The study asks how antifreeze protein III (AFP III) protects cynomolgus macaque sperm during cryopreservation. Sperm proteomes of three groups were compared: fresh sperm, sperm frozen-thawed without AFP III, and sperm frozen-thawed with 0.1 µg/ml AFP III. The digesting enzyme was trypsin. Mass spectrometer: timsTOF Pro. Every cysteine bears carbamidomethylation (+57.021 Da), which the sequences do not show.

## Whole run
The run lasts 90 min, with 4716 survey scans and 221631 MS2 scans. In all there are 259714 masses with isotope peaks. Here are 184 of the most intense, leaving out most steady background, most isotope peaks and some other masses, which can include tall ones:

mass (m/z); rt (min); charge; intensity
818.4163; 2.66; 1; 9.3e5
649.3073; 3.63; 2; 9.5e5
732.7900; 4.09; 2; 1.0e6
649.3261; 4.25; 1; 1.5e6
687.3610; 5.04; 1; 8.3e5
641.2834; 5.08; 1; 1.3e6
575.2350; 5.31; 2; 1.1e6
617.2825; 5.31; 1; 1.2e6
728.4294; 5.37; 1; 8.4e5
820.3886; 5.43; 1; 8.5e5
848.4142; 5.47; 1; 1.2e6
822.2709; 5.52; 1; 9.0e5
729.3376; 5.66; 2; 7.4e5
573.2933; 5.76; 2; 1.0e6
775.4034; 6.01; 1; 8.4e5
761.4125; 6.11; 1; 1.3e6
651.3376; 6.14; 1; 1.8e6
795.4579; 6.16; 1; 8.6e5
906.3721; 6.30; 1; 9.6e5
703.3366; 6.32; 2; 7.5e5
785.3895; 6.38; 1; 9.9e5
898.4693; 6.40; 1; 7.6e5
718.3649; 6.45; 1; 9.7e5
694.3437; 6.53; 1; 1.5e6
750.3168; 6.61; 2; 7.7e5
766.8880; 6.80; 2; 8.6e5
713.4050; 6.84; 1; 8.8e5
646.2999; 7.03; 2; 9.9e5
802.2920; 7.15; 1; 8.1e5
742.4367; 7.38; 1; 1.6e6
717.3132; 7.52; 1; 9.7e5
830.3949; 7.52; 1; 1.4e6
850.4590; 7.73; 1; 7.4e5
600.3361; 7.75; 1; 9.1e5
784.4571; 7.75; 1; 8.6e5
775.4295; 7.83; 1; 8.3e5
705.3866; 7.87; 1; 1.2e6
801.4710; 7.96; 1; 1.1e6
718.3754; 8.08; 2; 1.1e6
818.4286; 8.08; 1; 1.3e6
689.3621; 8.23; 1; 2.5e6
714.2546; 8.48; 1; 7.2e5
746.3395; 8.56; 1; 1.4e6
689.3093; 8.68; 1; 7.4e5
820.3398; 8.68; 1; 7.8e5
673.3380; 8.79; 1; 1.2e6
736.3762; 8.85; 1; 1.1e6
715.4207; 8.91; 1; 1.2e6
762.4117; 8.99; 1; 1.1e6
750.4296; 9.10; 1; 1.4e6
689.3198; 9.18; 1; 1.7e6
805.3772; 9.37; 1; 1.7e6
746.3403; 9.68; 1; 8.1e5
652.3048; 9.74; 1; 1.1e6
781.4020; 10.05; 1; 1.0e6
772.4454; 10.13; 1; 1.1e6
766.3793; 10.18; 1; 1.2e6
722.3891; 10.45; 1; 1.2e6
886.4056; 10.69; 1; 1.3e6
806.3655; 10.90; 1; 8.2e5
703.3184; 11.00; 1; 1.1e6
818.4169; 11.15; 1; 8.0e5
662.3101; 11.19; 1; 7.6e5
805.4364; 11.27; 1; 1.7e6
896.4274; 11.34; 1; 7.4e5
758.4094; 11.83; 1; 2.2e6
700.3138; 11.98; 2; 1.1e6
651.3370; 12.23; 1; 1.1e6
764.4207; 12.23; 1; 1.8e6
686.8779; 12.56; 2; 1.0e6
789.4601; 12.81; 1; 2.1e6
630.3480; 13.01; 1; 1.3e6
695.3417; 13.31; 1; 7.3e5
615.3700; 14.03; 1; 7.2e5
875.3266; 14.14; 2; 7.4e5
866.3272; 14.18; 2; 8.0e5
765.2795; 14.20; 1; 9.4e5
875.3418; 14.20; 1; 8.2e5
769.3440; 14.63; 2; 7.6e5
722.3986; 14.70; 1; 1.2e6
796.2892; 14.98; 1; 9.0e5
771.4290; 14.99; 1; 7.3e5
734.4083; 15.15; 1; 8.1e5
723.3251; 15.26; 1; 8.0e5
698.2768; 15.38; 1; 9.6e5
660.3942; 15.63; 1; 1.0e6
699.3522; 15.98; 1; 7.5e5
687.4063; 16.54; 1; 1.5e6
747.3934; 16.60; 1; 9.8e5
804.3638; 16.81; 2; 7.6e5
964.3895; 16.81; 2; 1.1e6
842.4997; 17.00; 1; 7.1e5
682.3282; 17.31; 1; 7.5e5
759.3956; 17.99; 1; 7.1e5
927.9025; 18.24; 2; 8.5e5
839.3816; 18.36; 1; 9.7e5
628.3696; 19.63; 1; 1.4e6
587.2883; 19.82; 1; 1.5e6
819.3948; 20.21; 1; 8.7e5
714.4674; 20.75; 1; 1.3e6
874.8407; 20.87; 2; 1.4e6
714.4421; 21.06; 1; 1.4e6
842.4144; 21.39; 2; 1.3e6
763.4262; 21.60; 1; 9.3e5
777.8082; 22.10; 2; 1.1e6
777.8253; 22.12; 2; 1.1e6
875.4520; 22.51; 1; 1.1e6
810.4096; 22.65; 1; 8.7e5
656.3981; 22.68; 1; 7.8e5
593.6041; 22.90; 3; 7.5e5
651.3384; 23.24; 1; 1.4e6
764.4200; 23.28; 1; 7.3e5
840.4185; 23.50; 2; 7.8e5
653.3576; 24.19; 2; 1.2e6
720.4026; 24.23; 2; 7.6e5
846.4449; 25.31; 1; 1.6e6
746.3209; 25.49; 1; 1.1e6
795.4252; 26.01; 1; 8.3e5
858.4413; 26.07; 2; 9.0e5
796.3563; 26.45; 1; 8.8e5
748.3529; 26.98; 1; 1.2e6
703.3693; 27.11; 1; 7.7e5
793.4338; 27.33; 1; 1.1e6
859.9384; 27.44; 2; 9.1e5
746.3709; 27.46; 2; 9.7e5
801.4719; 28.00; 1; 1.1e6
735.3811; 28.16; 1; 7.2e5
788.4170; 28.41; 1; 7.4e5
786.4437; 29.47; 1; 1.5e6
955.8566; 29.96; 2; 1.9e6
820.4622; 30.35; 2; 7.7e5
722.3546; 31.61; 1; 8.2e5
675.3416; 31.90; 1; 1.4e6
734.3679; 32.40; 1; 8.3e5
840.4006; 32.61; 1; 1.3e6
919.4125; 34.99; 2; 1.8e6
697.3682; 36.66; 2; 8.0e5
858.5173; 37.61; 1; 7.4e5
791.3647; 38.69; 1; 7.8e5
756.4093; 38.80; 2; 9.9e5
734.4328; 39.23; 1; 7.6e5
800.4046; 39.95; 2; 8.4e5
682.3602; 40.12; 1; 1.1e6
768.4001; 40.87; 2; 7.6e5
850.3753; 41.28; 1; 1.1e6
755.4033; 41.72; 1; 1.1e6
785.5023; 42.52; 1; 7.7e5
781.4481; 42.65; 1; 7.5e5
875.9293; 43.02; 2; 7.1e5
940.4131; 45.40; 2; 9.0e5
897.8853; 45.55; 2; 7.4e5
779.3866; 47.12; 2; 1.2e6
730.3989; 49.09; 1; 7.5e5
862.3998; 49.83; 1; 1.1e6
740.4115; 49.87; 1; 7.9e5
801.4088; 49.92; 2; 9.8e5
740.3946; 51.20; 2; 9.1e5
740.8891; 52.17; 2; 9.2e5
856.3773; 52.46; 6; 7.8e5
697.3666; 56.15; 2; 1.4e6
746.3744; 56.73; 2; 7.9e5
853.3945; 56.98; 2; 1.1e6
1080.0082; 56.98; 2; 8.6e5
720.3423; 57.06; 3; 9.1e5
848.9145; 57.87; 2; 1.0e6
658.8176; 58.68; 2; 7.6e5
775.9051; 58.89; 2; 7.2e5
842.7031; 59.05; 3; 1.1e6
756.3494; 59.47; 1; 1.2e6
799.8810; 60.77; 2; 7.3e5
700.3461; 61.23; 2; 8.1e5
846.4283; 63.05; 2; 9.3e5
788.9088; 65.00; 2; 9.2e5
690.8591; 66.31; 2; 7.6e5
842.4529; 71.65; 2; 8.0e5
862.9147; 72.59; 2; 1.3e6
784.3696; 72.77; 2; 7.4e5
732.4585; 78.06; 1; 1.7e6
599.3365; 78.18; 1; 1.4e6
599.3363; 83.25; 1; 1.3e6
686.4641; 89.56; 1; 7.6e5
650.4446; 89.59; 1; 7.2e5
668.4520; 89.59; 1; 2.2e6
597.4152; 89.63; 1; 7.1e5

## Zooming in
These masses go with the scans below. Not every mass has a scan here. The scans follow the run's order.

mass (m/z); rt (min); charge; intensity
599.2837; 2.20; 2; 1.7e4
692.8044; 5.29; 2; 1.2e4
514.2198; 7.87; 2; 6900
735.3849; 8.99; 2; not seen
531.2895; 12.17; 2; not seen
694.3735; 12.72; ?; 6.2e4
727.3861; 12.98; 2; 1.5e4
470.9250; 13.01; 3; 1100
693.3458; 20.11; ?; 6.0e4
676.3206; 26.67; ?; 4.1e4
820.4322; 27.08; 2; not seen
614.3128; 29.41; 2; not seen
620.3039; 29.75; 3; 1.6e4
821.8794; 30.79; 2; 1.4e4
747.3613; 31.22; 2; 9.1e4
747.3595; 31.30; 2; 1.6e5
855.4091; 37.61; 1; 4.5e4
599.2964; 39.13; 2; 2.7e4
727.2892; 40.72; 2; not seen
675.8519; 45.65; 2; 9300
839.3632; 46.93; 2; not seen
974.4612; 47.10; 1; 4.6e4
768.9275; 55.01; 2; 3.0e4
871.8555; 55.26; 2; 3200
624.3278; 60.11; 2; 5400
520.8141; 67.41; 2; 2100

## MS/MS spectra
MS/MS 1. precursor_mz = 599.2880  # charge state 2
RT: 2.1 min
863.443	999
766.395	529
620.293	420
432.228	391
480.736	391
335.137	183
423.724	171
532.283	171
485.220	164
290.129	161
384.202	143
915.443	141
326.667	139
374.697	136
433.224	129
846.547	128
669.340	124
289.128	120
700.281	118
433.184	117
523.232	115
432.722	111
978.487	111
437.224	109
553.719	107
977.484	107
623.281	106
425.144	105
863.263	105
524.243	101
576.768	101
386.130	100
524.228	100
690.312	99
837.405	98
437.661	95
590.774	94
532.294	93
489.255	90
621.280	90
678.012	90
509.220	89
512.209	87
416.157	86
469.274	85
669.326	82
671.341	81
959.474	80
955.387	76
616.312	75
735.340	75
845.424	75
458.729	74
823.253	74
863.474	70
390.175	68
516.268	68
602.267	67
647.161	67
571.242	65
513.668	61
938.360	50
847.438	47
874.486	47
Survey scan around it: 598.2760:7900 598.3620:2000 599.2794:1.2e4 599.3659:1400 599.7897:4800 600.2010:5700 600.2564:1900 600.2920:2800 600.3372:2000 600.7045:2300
Possible identities: {"GYNPPHCKPK": "99%"}
What each peak is:
532.294	y4
669.340	y5
766.395	y6
863.443	y7
432.228	y7(2+)
977.484	y8
489.255	y8(2+)
335.137	b3
326.667	y5-NH3(2+)
423.724	y7-NH3(2+)
480.736	y8-NH3(2+)
512.209	b5-NH3
590.774	parent-NH3(2+)
620.293	int PPHCK
978.487	y8 iso1

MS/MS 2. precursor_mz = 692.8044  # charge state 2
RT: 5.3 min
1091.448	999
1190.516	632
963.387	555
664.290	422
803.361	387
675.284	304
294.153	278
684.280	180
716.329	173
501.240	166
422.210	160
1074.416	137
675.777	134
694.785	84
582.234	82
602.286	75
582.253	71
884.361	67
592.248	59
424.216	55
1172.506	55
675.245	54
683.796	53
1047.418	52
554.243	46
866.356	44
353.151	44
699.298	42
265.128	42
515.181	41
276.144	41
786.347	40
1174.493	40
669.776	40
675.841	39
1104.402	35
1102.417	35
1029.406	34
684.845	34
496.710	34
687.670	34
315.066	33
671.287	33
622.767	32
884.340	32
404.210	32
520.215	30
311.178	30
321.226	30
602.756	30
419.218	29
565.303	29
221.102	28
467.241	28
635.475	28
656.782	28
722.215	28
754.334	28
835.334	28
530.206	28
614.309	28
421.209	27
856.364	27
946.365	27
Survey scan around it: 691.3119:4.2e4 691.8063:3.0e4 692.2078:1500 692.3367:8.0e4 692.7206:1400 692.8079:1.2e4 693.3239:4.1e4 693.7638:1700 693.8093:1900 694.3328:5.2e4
Possible identities: {"GHVQCSNTYYR": "99%"}
What each peak is:
501.240	y3
602.286	y4
716.329	y5
803.361	y6
963.387	y7
1091.448	y8
1190.516	y9
664.290	y10(2+)
294.153	b3
422.210	b4
582.234	b5
884.361	b8
1047.418	b9
699.298	y5-NH3
946.365	y7-NH3
1074.416	y8-NH3
1172.506	y9-H2O
276.144	b3-H2O
866.356	b8-H2O
1029.406	b9-H2O
554.243	a5
856.364	a8
683.796	parent-H2O(2+)
684.280	parent-NH3(2+)

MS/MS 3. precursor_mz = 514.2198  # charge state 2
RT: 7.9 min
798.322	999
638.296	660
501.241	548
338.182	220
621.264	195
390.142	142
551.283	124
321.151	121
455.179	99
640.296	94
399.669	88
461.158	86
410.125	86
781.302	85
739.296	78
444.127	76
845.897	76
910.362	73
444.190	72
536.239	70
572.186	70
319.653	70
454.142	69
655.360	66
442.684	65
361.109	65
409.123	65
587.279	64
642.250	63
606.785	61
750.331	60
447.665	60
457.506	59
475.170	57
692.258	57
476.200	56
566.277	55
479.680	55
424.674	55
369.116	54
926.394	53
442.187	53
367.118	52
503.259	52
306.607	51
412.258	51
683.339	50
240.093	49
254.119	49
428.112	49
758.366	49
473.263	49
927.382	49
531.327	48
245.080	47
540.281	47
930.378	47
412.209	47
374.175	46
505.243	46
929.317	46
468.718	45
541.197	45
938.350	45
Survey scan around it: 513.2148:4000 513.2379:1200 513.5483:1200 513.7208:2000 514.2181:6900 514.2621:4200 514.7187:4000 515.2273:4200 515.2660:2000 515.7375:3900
Possible identities: {"TQCHYYR": "98%"}
What each peak is:
338.182	y2
501.241	y3
638.296	y4
319.653	y4(2+)
798.322	y5
399.669	y5(2+)
926.394	y6
390.142	b3
321.151	y2-NH3
621.264	y4-NH3
781.302	y5-NH3
455.179	y6-NH3(2+)
461.158	int CHY

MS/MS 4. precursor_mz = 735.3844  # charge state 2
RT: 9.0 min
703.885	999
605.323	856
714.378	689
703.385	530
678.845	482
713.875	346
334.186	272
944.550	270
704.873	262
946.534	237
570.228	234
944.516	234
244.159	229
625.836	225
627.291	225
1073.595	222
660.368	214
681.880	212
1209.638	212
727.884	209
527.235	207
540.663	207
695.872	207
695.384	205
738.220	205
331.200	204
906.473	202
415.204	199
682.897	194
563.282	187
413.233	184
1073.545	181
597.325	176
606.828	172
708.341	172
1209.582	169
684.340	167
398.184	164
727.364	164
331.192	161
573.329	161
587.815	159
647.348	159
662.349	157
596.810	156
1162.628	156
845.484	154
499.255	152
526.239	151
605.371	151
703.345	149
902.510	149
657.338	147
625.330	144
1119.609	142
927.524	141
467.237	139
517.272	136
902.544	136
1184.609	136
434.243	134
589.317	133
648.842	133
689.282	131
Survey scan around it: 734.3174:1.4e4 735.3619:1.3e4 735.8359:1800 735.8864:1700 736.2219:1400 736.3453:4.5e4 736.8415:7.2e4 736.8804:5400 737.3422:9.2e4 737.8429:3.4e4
Possible identities: {"IM(ox)HQTVK(carb)ELSPK": "85%", "something else": "15%"}
What each peak is:
331.200	y3
573.329	y5
944.550	y8
1209.638	y10
605.323	y10(2+)
678.845	y11(2+)
398.184	b3
526.239	b4
627.291	b5
662.349	b11(2+)
927.524	y8-NH3
596.810	y10-NH3(2+)
334.186	b3-CH4SO
708.341	b6-H2O
1209.582	b10-NH3

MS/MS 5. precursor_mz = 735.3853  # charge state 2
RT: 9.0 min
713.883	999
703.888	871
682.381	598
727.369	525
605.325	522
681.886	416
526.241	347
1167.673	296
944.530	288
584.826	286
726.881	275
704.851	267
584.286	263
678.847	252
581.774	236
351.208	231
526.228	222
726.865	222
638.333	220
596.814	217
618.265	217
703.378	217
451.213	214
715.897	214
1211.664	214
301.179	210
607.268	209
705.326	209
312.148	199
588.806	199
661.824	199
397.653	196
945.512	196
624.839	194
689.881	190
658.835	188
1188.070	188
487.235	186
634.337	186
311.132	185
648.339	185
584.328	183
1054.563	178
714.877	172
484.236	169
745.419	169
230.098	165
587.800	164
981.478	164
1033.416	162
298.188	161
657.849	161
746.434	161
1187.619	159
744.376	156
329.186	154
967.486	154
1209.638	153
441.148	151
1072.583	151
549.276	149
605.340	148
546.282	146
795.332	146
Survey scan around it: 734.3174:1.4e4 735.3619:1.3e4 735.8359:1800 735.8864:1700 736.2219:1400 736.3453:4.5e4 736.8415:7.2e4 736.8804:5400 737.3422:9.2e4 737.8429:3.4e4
Possible identities: {"IM(ox)HQTVKELSPK(carb)": "30%", "something else": "70%"}
What each peak is:
944.530	y8
1072.583	y9
1209.638	y10
605.340	y10(2+)
678.847	y11(2+)
526.241	b4
1054.563	y9-H2O
596.814	y10-NH3(2+)
726.881	parent-NH3(2+)

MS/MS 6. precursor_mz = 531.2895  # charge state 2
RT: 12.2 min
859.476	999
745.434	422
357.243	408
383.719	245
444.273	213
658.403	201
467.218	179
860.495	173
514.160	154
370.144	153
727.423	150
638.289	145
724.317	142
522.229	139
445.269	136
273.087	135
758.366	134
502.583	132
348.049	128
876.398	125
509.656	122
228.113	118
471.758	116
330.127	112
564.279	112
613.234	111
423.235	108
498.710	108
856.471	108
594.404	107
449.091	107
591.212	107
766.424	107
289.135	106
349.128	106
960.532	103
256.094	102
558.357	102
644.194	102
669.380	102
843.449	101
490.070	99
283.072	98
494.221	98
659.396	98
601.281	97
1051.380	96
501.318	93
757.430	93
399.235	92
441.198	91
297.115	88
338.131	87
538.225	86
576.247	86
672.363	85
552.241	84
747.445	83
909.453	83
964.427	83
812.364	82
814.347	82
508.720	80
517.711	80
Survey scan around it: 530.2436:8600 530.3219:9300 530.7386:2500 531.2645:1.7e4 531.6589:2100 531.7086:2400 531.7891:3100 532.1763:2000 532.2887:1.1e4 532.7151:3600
Possible identities: {"TTNSTLSPLK": "99%"}
What each peak is:
357.243	y3
444.273	y4
658.403	y6
745.434	y7
859.476	y8
960.532	y9
727.423	y7-H2O
471.758	y9-H2O(2+)
601.281	b6-NH3

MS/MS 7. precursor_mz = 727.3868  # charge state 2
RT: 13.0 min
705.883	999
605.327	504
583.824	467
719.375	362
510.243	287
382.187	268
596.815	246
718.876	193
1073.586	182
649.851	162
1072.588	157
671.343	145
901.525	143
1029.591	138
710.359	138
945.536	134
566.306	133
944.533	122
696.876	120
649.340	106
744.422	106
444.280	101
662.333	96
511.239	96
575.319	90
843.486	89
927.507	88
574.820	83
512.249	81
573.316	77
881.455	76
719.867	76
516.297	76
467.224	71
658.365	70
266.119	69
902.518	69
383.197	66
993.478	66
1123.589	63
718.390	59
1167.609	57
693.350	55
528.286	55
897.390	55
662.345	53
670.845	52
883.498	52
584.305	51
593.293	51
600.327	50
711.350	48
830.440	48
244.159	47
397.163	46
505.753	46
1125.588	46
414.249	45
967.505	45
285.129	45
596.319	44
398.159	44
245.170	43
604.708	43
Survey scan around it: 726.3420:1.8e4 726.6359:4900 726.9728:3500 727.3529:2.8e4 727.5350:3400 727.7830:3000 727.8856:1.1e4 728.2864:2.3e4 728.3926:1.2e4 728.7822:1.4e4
Compared with scan 4, this peptide measures about 16.00 Da lighter. Shared peaks include scan 4's y5, y8 and y10(2+). Shifted by that mass, divided by the ion's charge: scan 4's b3 to 382.187, b4 to 510.243, y11(2+) to 670.845.
Possible identities: {"IMHQTVK(carb)ELSPK": "90%"}
What each peak is:
444.280	y4
573.316	y5
744.422	y6
843.486	y7
944.533	y8
1072.588	y9
605.327	y10(2+)
670.845	y11(2+)
382.187	b3
510.243	b4
710.359	b6
881.455	b7
505.753	b8(2+)
1123.589	b9
927.507	y8-NH3
528.286	y9-NH3(2+)
596.319	y10-H2O(2+)
662.333	y11-NH3(2+)
993.478	b8-NH3
718.390	parent-H2O(2+)
718.876	parent-NH3(2+)
397.163	int MHQ
945.536	y8 iso1
1073.586	y9 iso1

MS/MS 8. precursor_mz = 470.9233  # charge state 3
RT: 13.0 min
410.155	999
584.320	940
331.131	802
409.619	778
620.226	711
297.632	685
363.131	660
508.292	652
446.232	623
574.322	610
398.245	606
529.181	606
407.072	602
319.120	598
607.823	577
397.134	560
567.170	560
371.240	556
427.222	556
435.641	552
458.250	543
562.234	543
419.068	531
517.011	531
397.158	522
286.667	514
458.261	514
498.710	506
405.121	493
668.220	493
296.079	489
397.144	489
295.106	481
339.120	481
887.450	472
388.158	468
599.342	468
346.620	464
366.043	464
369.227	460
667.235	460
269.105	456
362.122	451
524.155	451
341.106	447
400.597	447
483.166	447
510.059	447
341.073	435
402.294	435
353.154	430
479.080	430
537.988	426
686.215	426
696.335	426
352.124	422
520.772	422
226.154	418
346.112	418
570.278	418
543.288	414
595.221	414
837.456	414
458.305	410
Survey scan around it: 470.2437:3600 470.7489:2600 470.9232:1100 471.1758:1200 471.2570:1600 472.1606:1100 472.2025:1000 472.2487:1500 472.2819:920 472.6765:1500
Possible identities: {"IMHQTVKELSPK": "60%", "something else": "40%"}
What each peak is:
584.320	b10(2+)
226.154	y2-H2O

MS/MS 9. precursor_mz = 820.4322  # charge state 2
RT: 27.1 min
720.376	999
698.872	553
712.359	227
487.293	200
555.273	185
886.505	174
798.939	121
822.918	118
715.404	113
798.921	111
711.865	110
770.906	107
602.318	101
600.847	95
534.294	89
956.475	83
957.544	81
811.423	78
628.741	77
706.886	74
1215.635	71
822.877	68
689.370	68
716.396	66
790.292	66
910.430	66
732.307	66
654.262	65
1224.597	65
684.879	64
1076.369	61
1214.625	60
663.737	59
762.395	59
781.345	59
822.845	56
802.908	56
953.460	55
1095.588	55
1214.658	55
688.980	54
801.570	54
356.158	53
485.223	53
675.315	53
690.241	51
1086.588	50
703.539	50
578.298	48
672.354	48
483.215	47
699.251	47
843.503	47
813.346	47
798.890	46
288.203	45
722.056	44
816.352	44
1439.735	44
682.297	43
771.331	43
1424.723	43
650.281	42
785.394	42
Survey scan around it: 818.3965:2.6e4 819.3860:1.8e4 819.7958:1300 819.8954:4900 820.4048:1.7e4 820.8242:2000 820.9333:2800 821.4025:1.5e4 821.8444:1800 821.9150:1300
Possible identities: {"VTPQEQAK(carb)LDAQLR": "90%"}
What each peak is:
288.203	y2
487.293	y4
602.318	y5
715.404	y6
886.505	y7
957.544	y8
1214.658	y10
1439.735	y12
720.376	y12(2+)
770.906	y13(2+)
555.273	b5
1224.597	b11
534.294	y9-H2O(2+)
711.865	y12-NH3(2+)
762.395	y13-NH3(2+)
811.423	parent-H2O(2+)
483.215	int PQEQ

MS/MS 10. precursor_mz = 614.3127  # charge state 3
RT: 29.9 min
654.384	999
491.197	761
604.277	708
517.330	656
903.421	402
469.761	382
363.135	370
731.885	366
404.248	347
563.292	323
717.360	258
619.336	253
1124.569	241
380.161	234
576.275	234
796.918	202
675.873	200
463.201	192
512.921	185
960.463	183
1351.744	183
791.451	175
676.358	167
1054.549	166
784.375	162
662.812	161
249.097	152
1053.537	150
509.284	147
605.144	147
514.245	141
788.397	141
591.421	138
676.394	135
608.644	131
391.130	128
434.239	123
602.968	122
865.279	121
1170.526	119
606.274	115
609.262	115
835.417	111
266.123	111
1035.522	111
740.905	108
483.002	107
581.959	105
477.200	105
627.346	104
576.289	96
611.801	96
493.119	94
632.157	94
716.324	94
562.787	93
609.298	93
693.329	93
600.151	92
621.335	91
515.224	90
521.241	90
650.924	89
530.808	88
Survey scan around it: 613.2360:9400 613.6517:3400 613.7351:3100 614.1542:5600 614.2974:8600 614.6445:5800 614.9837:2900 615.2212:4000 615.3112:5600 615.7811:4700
Possible identities: {"(pyro)-EHNQLLADFHHIGSIK": "65%", "something else": "35%"}
What each peak is:
404.248	y4
517.330	y5
654.384	y6
791.451	y7
469.761	y8(2+)
1053.537	y9
1124.569	y10
562.787	y10(2+)
619.336	y11(2+)
675.873	y12(2+)
796.918	y14(2+)
249.097	b2
363.135	b3
491.197	b4
604.277	b5
717.360	b6
788.397	b7
903.421	b8
662.812	b11(2+)
1035.522	y9-H2O
1170.526	b10-NH3
463.201	a4
608.644	parent-NH3(3+)
380.161	int HNQ
1054.549	y9 iso1

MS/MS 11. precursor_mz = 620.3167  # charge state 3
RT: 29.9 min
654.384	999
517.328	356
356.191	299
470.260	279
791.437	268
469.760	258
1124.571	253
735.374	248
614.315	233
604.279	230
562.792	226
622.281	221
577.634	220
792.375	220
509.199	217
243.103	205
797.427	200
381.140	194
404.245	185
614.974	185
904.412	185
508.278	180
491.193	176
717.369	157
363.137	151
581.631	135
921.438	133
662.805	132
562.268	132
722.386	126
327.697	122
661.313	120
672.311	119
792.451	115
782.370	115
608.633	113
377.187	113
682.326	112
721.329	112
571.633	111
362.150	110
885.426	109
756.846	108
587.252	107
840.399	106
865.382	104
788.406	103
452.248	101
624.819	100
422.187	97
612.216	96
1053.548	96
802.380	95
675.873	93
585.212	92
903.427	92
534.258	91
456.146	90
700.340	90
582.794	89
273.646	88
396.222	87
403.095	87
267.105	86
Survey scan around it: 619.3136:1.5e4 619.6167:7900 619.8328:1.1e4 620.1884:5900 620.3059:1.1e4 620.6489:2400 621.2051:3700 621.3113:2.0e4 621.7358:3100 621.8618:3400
Possible identities: {"EHNQLLADFHHIGSIK": "99%"}
What each peak is:
404.245	y4
517.328	y5
654.384	y6
327.697	y6(2+)
791.437	y7
396.222	y7(2+)
469.760	y8(2+)
1053.548	y9
1124.571	y10
562.792	y10(2+)
675.873	y12(2+)
267.105	b2
381.140	b3
509.199	b4
622.281	b5
735.374	b6
921.438	b8
363.137	b3-H2O
491.193	b4-H2O
604.279	b5-H2O
717.369	b6-H2O
788.406	b7-H2O
903.427	b8-H2O
904.412	b8-NH3
662.805	b11-H2O(2+)
614.315	parent-H2O(3+)
356.191	int NQL
422.187	int FHH
470.260	y8(2+) iso1

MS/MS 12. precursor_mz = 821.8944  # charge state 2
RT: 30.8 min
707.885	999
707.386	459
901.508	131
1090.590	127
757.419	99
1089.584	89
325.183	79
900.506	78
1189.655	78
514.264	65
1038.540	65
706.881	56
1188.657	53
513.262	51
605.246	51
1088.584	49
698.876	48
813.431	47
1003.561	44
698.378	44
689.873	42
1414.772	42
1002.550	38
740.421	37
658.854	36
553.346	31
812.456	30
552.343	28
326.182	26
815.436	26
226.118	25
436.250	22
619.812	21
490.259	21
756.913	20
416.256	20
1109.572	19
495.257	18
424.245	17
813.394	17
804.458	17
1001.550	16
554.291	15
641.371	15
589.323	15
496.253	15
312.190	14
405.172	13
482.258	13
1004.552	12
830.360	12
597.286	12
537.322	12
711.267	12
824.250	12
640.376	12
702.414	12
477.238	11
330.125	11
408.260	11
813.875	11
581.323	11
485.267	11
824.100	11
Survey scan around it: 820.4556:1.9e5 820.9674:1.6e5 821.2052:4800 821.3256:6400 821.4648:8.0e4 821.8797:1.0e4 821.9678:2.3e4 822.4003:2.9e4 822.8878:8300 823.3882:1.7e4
Possible identities: {"FQEEAPQPHYQLR": "65%", "something else": "35%"}
What each peak is:
416.256	y3
813.431	y6
1038.540	y8
1109.572	y9
619.812	y10(2+)
405.172	b3
605.246	b5
830.360	b7
813.394	parent-NH3(2+)

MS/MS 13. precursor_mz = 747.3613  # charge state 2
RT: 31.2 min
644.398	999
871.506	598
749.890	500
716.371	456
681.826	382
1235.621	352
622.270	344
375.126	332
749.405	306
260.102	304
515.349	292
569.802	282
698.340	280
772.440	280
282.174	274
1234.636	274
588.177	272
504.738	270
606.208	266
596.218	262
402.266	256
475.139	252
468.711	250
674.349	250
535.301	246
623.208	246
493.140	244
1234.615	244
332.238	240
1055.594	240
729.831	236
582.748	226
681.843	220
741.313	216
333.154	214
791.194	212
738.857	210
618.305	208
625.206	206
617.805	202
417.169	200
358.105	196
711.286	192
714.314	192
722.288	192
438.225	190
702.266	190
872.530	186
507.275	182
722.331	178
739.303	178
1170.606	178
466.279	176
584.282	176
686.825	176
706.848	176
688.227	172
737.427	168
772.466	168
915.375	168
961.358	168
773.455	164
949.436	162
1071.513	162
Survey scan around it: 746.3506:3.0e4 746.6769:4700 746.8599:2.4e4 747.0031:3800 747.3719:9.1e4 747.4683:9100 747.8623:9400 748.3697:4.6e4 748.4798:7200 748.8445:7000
Possible identities: {"MQDTM(ox)VQELALAK": "99%"}
What each peak is:
402.266	y4
515.349	y5
644.398	y6
772.466	y7
871.506	y8
1234.636	y11
617.805	y11(2+)
681.843	y12(2+)
260.102	b2
375.126	b3
623.208	b5
722.288	b6
1055.594	y10-CH4SO
358.105	b3-NH3
915.375	b8-CH4SO
961.358	b8-H2O
738.857	parent-NH3(2+)
618.305	y11(2+) iso1

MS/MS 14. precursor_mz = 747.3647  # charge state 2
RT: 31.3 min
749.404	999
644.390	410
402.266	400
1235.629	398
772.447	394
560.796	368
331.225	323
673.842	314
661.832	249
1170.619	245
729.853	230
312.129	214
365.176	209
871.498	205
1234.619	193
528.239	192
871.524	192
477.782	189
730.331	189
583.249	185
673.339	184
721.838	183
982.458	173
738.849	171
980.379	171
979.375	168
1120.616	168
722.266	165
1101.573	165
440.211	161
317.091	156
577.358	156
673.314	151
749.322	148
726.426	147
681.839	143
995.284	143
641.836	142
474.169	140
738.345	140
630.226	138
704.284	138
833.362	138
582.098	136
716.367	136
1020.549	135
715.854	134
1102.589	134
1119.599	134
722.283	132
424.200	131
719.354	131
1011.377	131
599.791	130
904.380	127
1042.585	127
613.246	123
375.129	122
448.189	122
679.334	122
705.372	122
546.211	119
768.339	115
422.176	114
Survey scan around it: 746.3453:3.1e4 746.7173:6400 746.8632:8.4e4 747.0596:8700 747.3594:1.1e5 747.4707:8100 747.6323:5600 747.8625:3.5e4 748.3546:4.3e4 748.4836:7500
The same precursor as scan 13 and at about the same time. Shared peaks include that scan's b3, b6, y4, y6, y11 and y12(2+).
Possible identities: {"MQDTM(ox)VQELALAK": "99%"}
What each peak is:
402.266	y4
644.390	y6
772.447	y7
1119.599	y10
1234.619	y11
681.839	y12(2+)
375.129	b3
722.283	b6
979.375	b8
1170.619	y11-CH4SO
738.849	parent-NH3(2+)
980.379	b8 iso1

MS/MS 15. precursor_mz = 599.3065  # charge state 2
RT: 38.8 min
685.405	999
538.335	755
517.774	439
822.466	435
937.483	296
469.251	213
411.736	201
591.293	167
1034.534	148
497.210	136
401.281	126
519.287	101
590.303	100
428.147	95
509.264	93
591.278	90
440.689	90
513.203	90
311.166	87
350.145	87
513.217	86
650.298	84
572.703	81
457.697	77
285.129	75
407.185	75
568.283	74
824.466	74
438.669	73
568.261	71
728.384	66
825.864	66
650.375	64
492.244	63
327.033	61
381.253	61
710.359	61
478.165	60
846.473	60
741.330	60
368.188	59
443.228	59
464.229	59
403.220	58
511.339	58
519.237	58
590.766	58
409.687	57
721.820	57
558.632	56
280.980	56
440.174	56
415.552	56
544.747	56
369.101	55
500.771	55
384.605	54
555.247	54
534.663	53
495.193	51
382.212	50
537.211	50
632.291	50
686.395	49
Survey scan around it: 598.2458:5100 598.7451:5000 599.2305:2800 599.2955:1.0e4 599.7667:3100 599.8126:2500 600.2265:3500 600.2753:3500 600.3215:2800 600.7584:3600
Possible identities: {"YPDHFHLLR": "99%"}
What each peak is:
401.281	y3
538.335	y4
685.405	y5
822.466	y6
411.736	y6(2+)
937.483	y7
469.251	y7(2+)
1034.534	y8
517.774	y8(2+)
513.203	b4
403.220	y6-NH3(2+)
509.264	y8-NH3(2+)
495.193	b4-H2O
590.303	parent-H2O(2+)
285.129	int HF
497.210	int PDHF
537.211	int DHFH

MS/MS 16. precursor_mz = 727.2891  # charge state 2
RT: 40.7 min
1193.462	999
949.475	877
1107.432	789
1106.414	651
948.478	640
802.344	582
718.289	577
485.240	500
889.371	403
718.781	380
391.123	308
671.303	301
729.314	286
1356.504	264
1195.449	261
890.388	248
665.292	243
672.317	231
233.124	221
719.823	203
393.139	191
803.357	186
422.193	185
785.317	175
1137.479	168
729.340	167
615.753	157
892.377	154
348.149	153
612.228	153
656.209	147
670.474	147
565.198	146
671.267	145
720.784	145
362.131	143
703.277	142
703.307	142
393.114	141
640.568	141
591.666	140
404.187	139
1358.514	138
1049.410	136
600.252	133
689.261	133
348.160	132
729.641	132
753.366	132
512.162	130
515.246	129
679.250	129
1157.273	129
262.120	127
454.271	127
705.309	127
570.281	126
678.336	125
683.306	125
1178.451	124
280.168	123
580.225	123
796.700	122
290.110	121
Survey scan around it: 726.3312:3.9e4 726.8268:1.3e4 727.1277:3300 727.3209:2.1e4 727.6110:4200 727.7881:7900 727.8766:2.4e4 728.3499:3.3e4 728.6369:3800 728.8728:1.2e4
Possible identities: {"PYSGCSMGEYFR": "99%"}
What each peak is:
485.240	y3
671.303	y5
802.344	y6
889.371	y7
1049.410	y8
1106.414	y9
1193.462	y10
1356.504	y11
348.149	b3
565.198	b5
785.317	y6-NH3
233.124	a2
718.289	parent-H2O(2+)
718.781	parent-NH3(2+)

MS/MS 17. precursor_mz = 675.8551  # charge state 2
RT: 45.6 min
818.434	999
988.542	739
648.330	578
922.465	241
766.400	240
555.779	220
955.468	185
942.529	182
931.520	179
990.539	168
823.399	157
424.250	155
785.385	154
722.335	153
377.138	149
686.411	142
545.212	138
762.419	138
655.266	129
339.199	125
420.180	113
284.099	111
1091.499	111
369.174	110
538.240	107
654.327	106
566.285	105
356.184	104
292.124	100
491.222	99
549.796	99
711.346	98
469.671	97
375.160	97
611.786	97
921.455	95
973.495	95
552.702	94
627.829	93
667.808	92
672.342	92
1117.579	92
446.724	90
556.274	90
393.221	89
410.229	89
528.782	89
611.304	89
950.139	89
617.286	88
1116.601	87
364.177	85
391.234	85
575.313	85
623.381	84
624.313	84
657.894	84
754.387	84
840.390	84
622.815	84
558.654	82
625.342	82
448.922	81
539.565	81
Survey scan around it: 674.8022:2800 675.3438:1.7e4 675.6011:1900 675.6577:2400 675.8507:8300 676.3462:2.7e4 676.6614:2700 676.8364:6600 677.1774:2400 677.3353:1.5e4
Possible identities: {"AYQGLGIGAEMLK": "99%"}
What each peak is:
391.234	y3
648.330	y6
818.434	y8
931.520	y9
988.542	y10
1116.601	y11
420.180	b4
1091.499	b11
549.796	y11-H2O(2+)

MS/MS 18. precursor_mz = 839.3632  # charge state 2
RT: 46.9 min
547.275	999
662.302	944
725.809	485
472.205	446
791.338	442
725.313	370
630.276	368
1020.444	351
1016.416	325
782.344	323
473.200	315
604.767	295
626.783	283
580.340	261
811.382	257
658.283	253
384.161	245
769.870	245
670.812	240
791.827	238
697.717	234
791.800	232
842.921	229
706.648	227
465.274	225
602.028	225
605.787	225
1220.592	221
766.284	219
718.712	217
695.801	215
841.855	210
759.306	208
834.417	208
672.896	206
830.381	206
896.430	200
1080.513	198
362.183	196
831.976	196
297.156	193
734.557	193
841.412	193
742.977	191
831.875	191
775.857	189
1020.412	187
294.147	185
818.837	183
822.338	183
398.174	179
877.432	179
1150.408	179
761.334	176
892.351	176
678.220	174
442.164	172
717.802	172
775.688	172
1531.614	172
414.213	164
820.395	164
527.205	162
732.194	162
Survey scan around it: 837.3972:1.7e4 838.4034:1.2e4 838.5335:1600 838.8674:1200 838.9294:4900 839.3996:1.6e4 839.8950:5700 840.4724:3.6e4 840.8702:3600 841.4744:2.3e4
Possible identities: {"DLQDWTQEDERDK": "99%"}
What each peak is:
547.275	y4
662.302	y5
791.338	y6
1020.444	y8
725.313	y11(2+)
472.205	b4
658.283	b5
1016.416	b8
1531.614	b12
630.276	a5
725.809	y11(2+) iso1

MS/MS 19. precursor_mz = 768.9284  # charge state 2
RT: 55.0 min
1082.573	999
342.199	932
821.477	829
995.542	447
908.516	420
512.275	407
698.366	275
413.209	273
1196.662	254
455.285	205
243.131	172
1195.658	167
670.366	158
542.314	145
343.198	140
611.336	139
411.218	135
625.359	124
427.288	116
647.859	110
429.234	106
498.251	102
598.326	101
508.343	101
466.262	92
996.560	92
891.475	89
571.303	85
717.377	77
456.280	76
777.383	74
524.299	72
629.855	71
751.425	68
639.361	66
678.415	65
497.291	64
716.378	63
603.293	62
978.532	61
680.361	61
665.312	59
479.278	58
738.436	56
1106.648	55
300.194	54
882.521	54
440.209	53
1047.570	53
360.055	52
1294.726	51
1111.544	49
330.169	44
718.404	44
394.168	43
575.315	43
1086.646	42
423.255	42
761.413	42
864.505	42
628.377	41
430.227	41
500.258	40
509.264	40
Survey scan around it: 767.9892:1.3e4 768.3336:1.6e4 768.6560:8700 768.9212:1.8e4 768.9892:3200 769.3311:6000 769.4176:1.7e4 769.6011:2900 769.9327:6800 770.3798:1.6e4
Possible identities: {"LEVISSSPVLVVTGH": "99%"}
What each peak is:
413.209	y4
512.275	y5
625.359	y6
821.477	y8
908.516	y9
995.542	y10
1082.573	y11
1195.658	y12
598.326	y12(2+)
1294.726	y13
647.859	y13(2+)
243.131	b2
342.199	b3
455.285	b4
542.314	b5
716.378	b7
524.299	b5-H2O
611.336	b6-H2O
698.366	b7-H2O
1106.648	b11-H2O
427.288	a4
429.234	int EVIS
508.343	int PVLVV

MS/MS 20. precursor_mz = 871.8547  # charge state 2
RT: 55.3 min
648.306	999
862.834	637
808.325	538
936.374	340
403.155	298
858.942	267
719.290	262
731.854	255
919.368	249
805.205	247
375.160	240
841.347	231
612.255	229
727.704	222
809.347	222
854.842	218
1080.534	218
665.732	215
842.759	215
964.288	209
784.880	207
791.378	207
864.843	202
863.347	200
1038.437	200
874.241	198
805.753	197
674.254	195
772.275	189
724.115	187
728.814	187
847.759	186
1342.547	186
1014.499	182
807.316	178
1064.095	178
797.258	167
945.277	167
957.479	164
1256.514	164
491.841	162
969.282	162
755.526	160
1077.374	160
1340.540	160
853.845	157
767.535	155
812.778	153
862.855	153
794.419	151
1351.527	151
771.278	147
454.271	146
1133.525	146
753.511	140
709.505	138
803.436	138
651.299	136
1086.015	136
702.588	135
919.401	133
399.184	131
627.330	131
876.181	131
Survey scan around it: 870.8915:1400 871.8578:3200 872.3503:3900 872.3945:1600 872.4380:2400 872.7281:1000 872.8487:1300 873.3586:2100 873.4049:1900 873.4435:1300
Possible identities: {"CELTDSTQCPGTSMR": "50%", "something else": "50%"}
What each peak is:
648.306	y6
1340.540	y12
807.316	b7
919.368	y8-NH3
862.855	parent-H2O(2+)
863.347	parent-NH3(2+)

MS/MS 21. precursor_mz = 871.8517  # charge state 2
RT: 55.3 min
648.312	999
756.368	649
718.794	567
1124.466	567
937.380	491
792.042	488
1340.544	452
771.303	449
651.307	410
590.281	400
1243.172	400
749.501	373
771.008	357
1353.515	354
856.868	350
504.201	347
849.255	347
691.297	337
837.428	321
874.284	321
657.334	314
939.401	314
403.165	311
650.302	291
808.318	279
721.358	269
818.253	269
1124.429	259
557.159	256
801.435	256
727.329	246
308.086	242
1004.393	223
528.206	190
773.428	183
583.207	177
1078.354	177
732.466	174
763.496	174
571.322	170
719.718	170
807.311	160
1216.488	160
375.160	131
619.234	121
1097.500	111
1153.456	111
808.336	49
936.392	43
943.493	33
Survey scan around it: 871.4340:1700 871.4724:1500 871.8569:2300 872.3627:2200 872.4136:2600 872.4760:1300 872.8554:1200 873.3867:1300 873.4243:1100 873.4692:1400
Possible identities: {"CELTDSTQCPGTSMR": "90%"}
What each peak is:
648.312	y6
808.336	y7
936.392	y8
1124.466	y10
1340.544	y12
727.329	y13(2+)
403.165	b3
504.201	b4
619.234	b5
807.311	b7
718.794	y13-NH3(2+)
375.160	a3

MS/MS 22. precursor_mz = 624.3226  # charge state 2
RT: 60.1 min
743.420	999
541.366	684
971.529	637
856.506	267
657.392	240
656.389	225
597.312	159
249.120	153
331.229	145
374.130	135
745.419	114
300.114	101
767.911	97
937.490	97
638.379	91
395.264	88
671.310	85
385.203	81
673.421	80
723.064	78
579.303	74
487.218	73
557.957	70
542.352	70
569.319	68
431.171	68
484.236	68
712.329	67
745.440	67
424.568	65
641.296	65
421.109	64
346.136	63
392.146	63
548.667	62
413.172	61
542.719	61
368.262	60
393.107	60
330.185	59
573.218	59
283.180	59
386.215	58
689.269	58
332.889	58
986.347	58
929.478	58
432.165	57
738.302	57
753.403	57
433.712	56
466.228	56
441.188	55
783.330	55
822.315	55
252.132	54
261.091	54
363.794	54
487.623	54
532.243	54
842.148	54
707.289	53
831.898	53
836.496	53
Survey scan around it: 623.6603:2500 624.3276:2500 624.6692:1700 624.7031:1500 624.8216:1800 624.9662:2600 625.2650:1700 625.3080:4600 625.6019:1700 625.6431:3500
Possible identities: {"EFDLSDPLALK": "99%"}
What each peak is:
331.229	y3
541.366	y5
656.389	y6
743.420	y7
856.506	y8
971.529	y9
392.146	b3
707.289	b6
638.379	y6-H2O
374.130	b3-H2O
487.218	b4-H2O
689.269	b6-H2O
249.120	a2
300.114	int SDP
395.264	int PLAL
431.171	int DLSD

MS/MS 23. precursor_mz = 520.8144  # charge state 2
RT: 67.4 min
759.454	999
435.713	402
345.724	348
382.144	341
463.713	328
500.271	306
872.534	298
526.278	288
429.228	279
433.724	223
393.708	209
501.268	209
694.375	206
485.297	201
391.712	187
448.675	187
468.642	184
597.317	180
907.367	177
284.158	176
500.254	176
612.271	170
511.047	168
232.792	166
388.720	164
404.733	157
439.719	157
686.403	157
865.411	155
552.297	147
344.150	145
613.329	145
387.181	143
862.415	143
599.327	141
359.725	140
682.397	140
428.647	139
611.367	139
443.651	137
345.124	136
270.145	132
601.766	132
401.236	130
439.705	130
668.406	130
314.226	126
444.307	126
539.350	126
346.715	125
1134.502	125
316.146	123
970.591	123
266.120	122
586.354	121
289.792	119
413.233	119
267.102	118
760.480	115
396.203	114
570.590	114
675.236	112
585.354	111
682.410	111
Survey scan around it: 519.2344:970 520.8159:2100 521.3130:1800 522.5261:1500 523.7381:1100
Possible identities: {"APISDIIAIK": "65%", "something else": "35%"}
What each peak is:
759.454	y7
872.534	y8
485.297	y9(2+)
597.317	b6

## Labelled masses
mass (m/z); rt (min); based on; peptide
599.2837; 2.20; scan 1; GYNPPHCKPK
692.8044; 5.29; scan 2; GHVQCSNTYYR
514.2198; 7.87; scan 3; TQCHYYR
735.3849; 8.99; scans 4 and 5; IM(ox)HQTVK(carb)ELSPK
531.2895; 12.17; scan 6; TTNSTLSPLK
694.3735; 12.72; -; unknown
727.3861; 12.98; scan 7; IMHQTVK(carb)ELSPK
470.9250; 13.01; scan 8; IMHQTVKELSPK (uncertain)
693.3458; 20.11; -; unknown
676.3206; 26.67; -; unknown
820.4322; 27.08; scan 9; VTPQEQAK(carb)LDAQLR
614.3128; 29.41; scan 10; (pyro)-EHNQLLADFHHIGSIK (uncertain)
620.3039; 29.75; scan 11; EHNQLLADFHHIGSIK
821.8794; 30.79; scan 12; FQEEAPQPHYQLR (uncertain)
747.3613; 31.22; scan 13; MQDTM(ox)VQELALAK
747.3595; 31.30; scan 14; MQDTM(ox)VQELALAK
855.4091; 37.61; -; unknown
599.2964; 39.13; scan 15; YPDHFHLLR
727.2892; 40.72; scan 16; PYSGCSMGEYFR
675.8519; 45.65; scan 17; AYQGLGIGAEMLK
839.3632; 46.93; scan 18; DLQDWTQEDERDK
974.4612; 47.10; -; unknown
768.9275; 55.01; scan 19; LEVISSSPVLVVTGH
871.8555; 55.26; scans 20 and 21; CELTDSTQCPGTSMR
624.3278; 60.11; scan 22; EFDLSDPLALK
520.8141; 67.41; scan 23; APISDIIAIK (uncertain)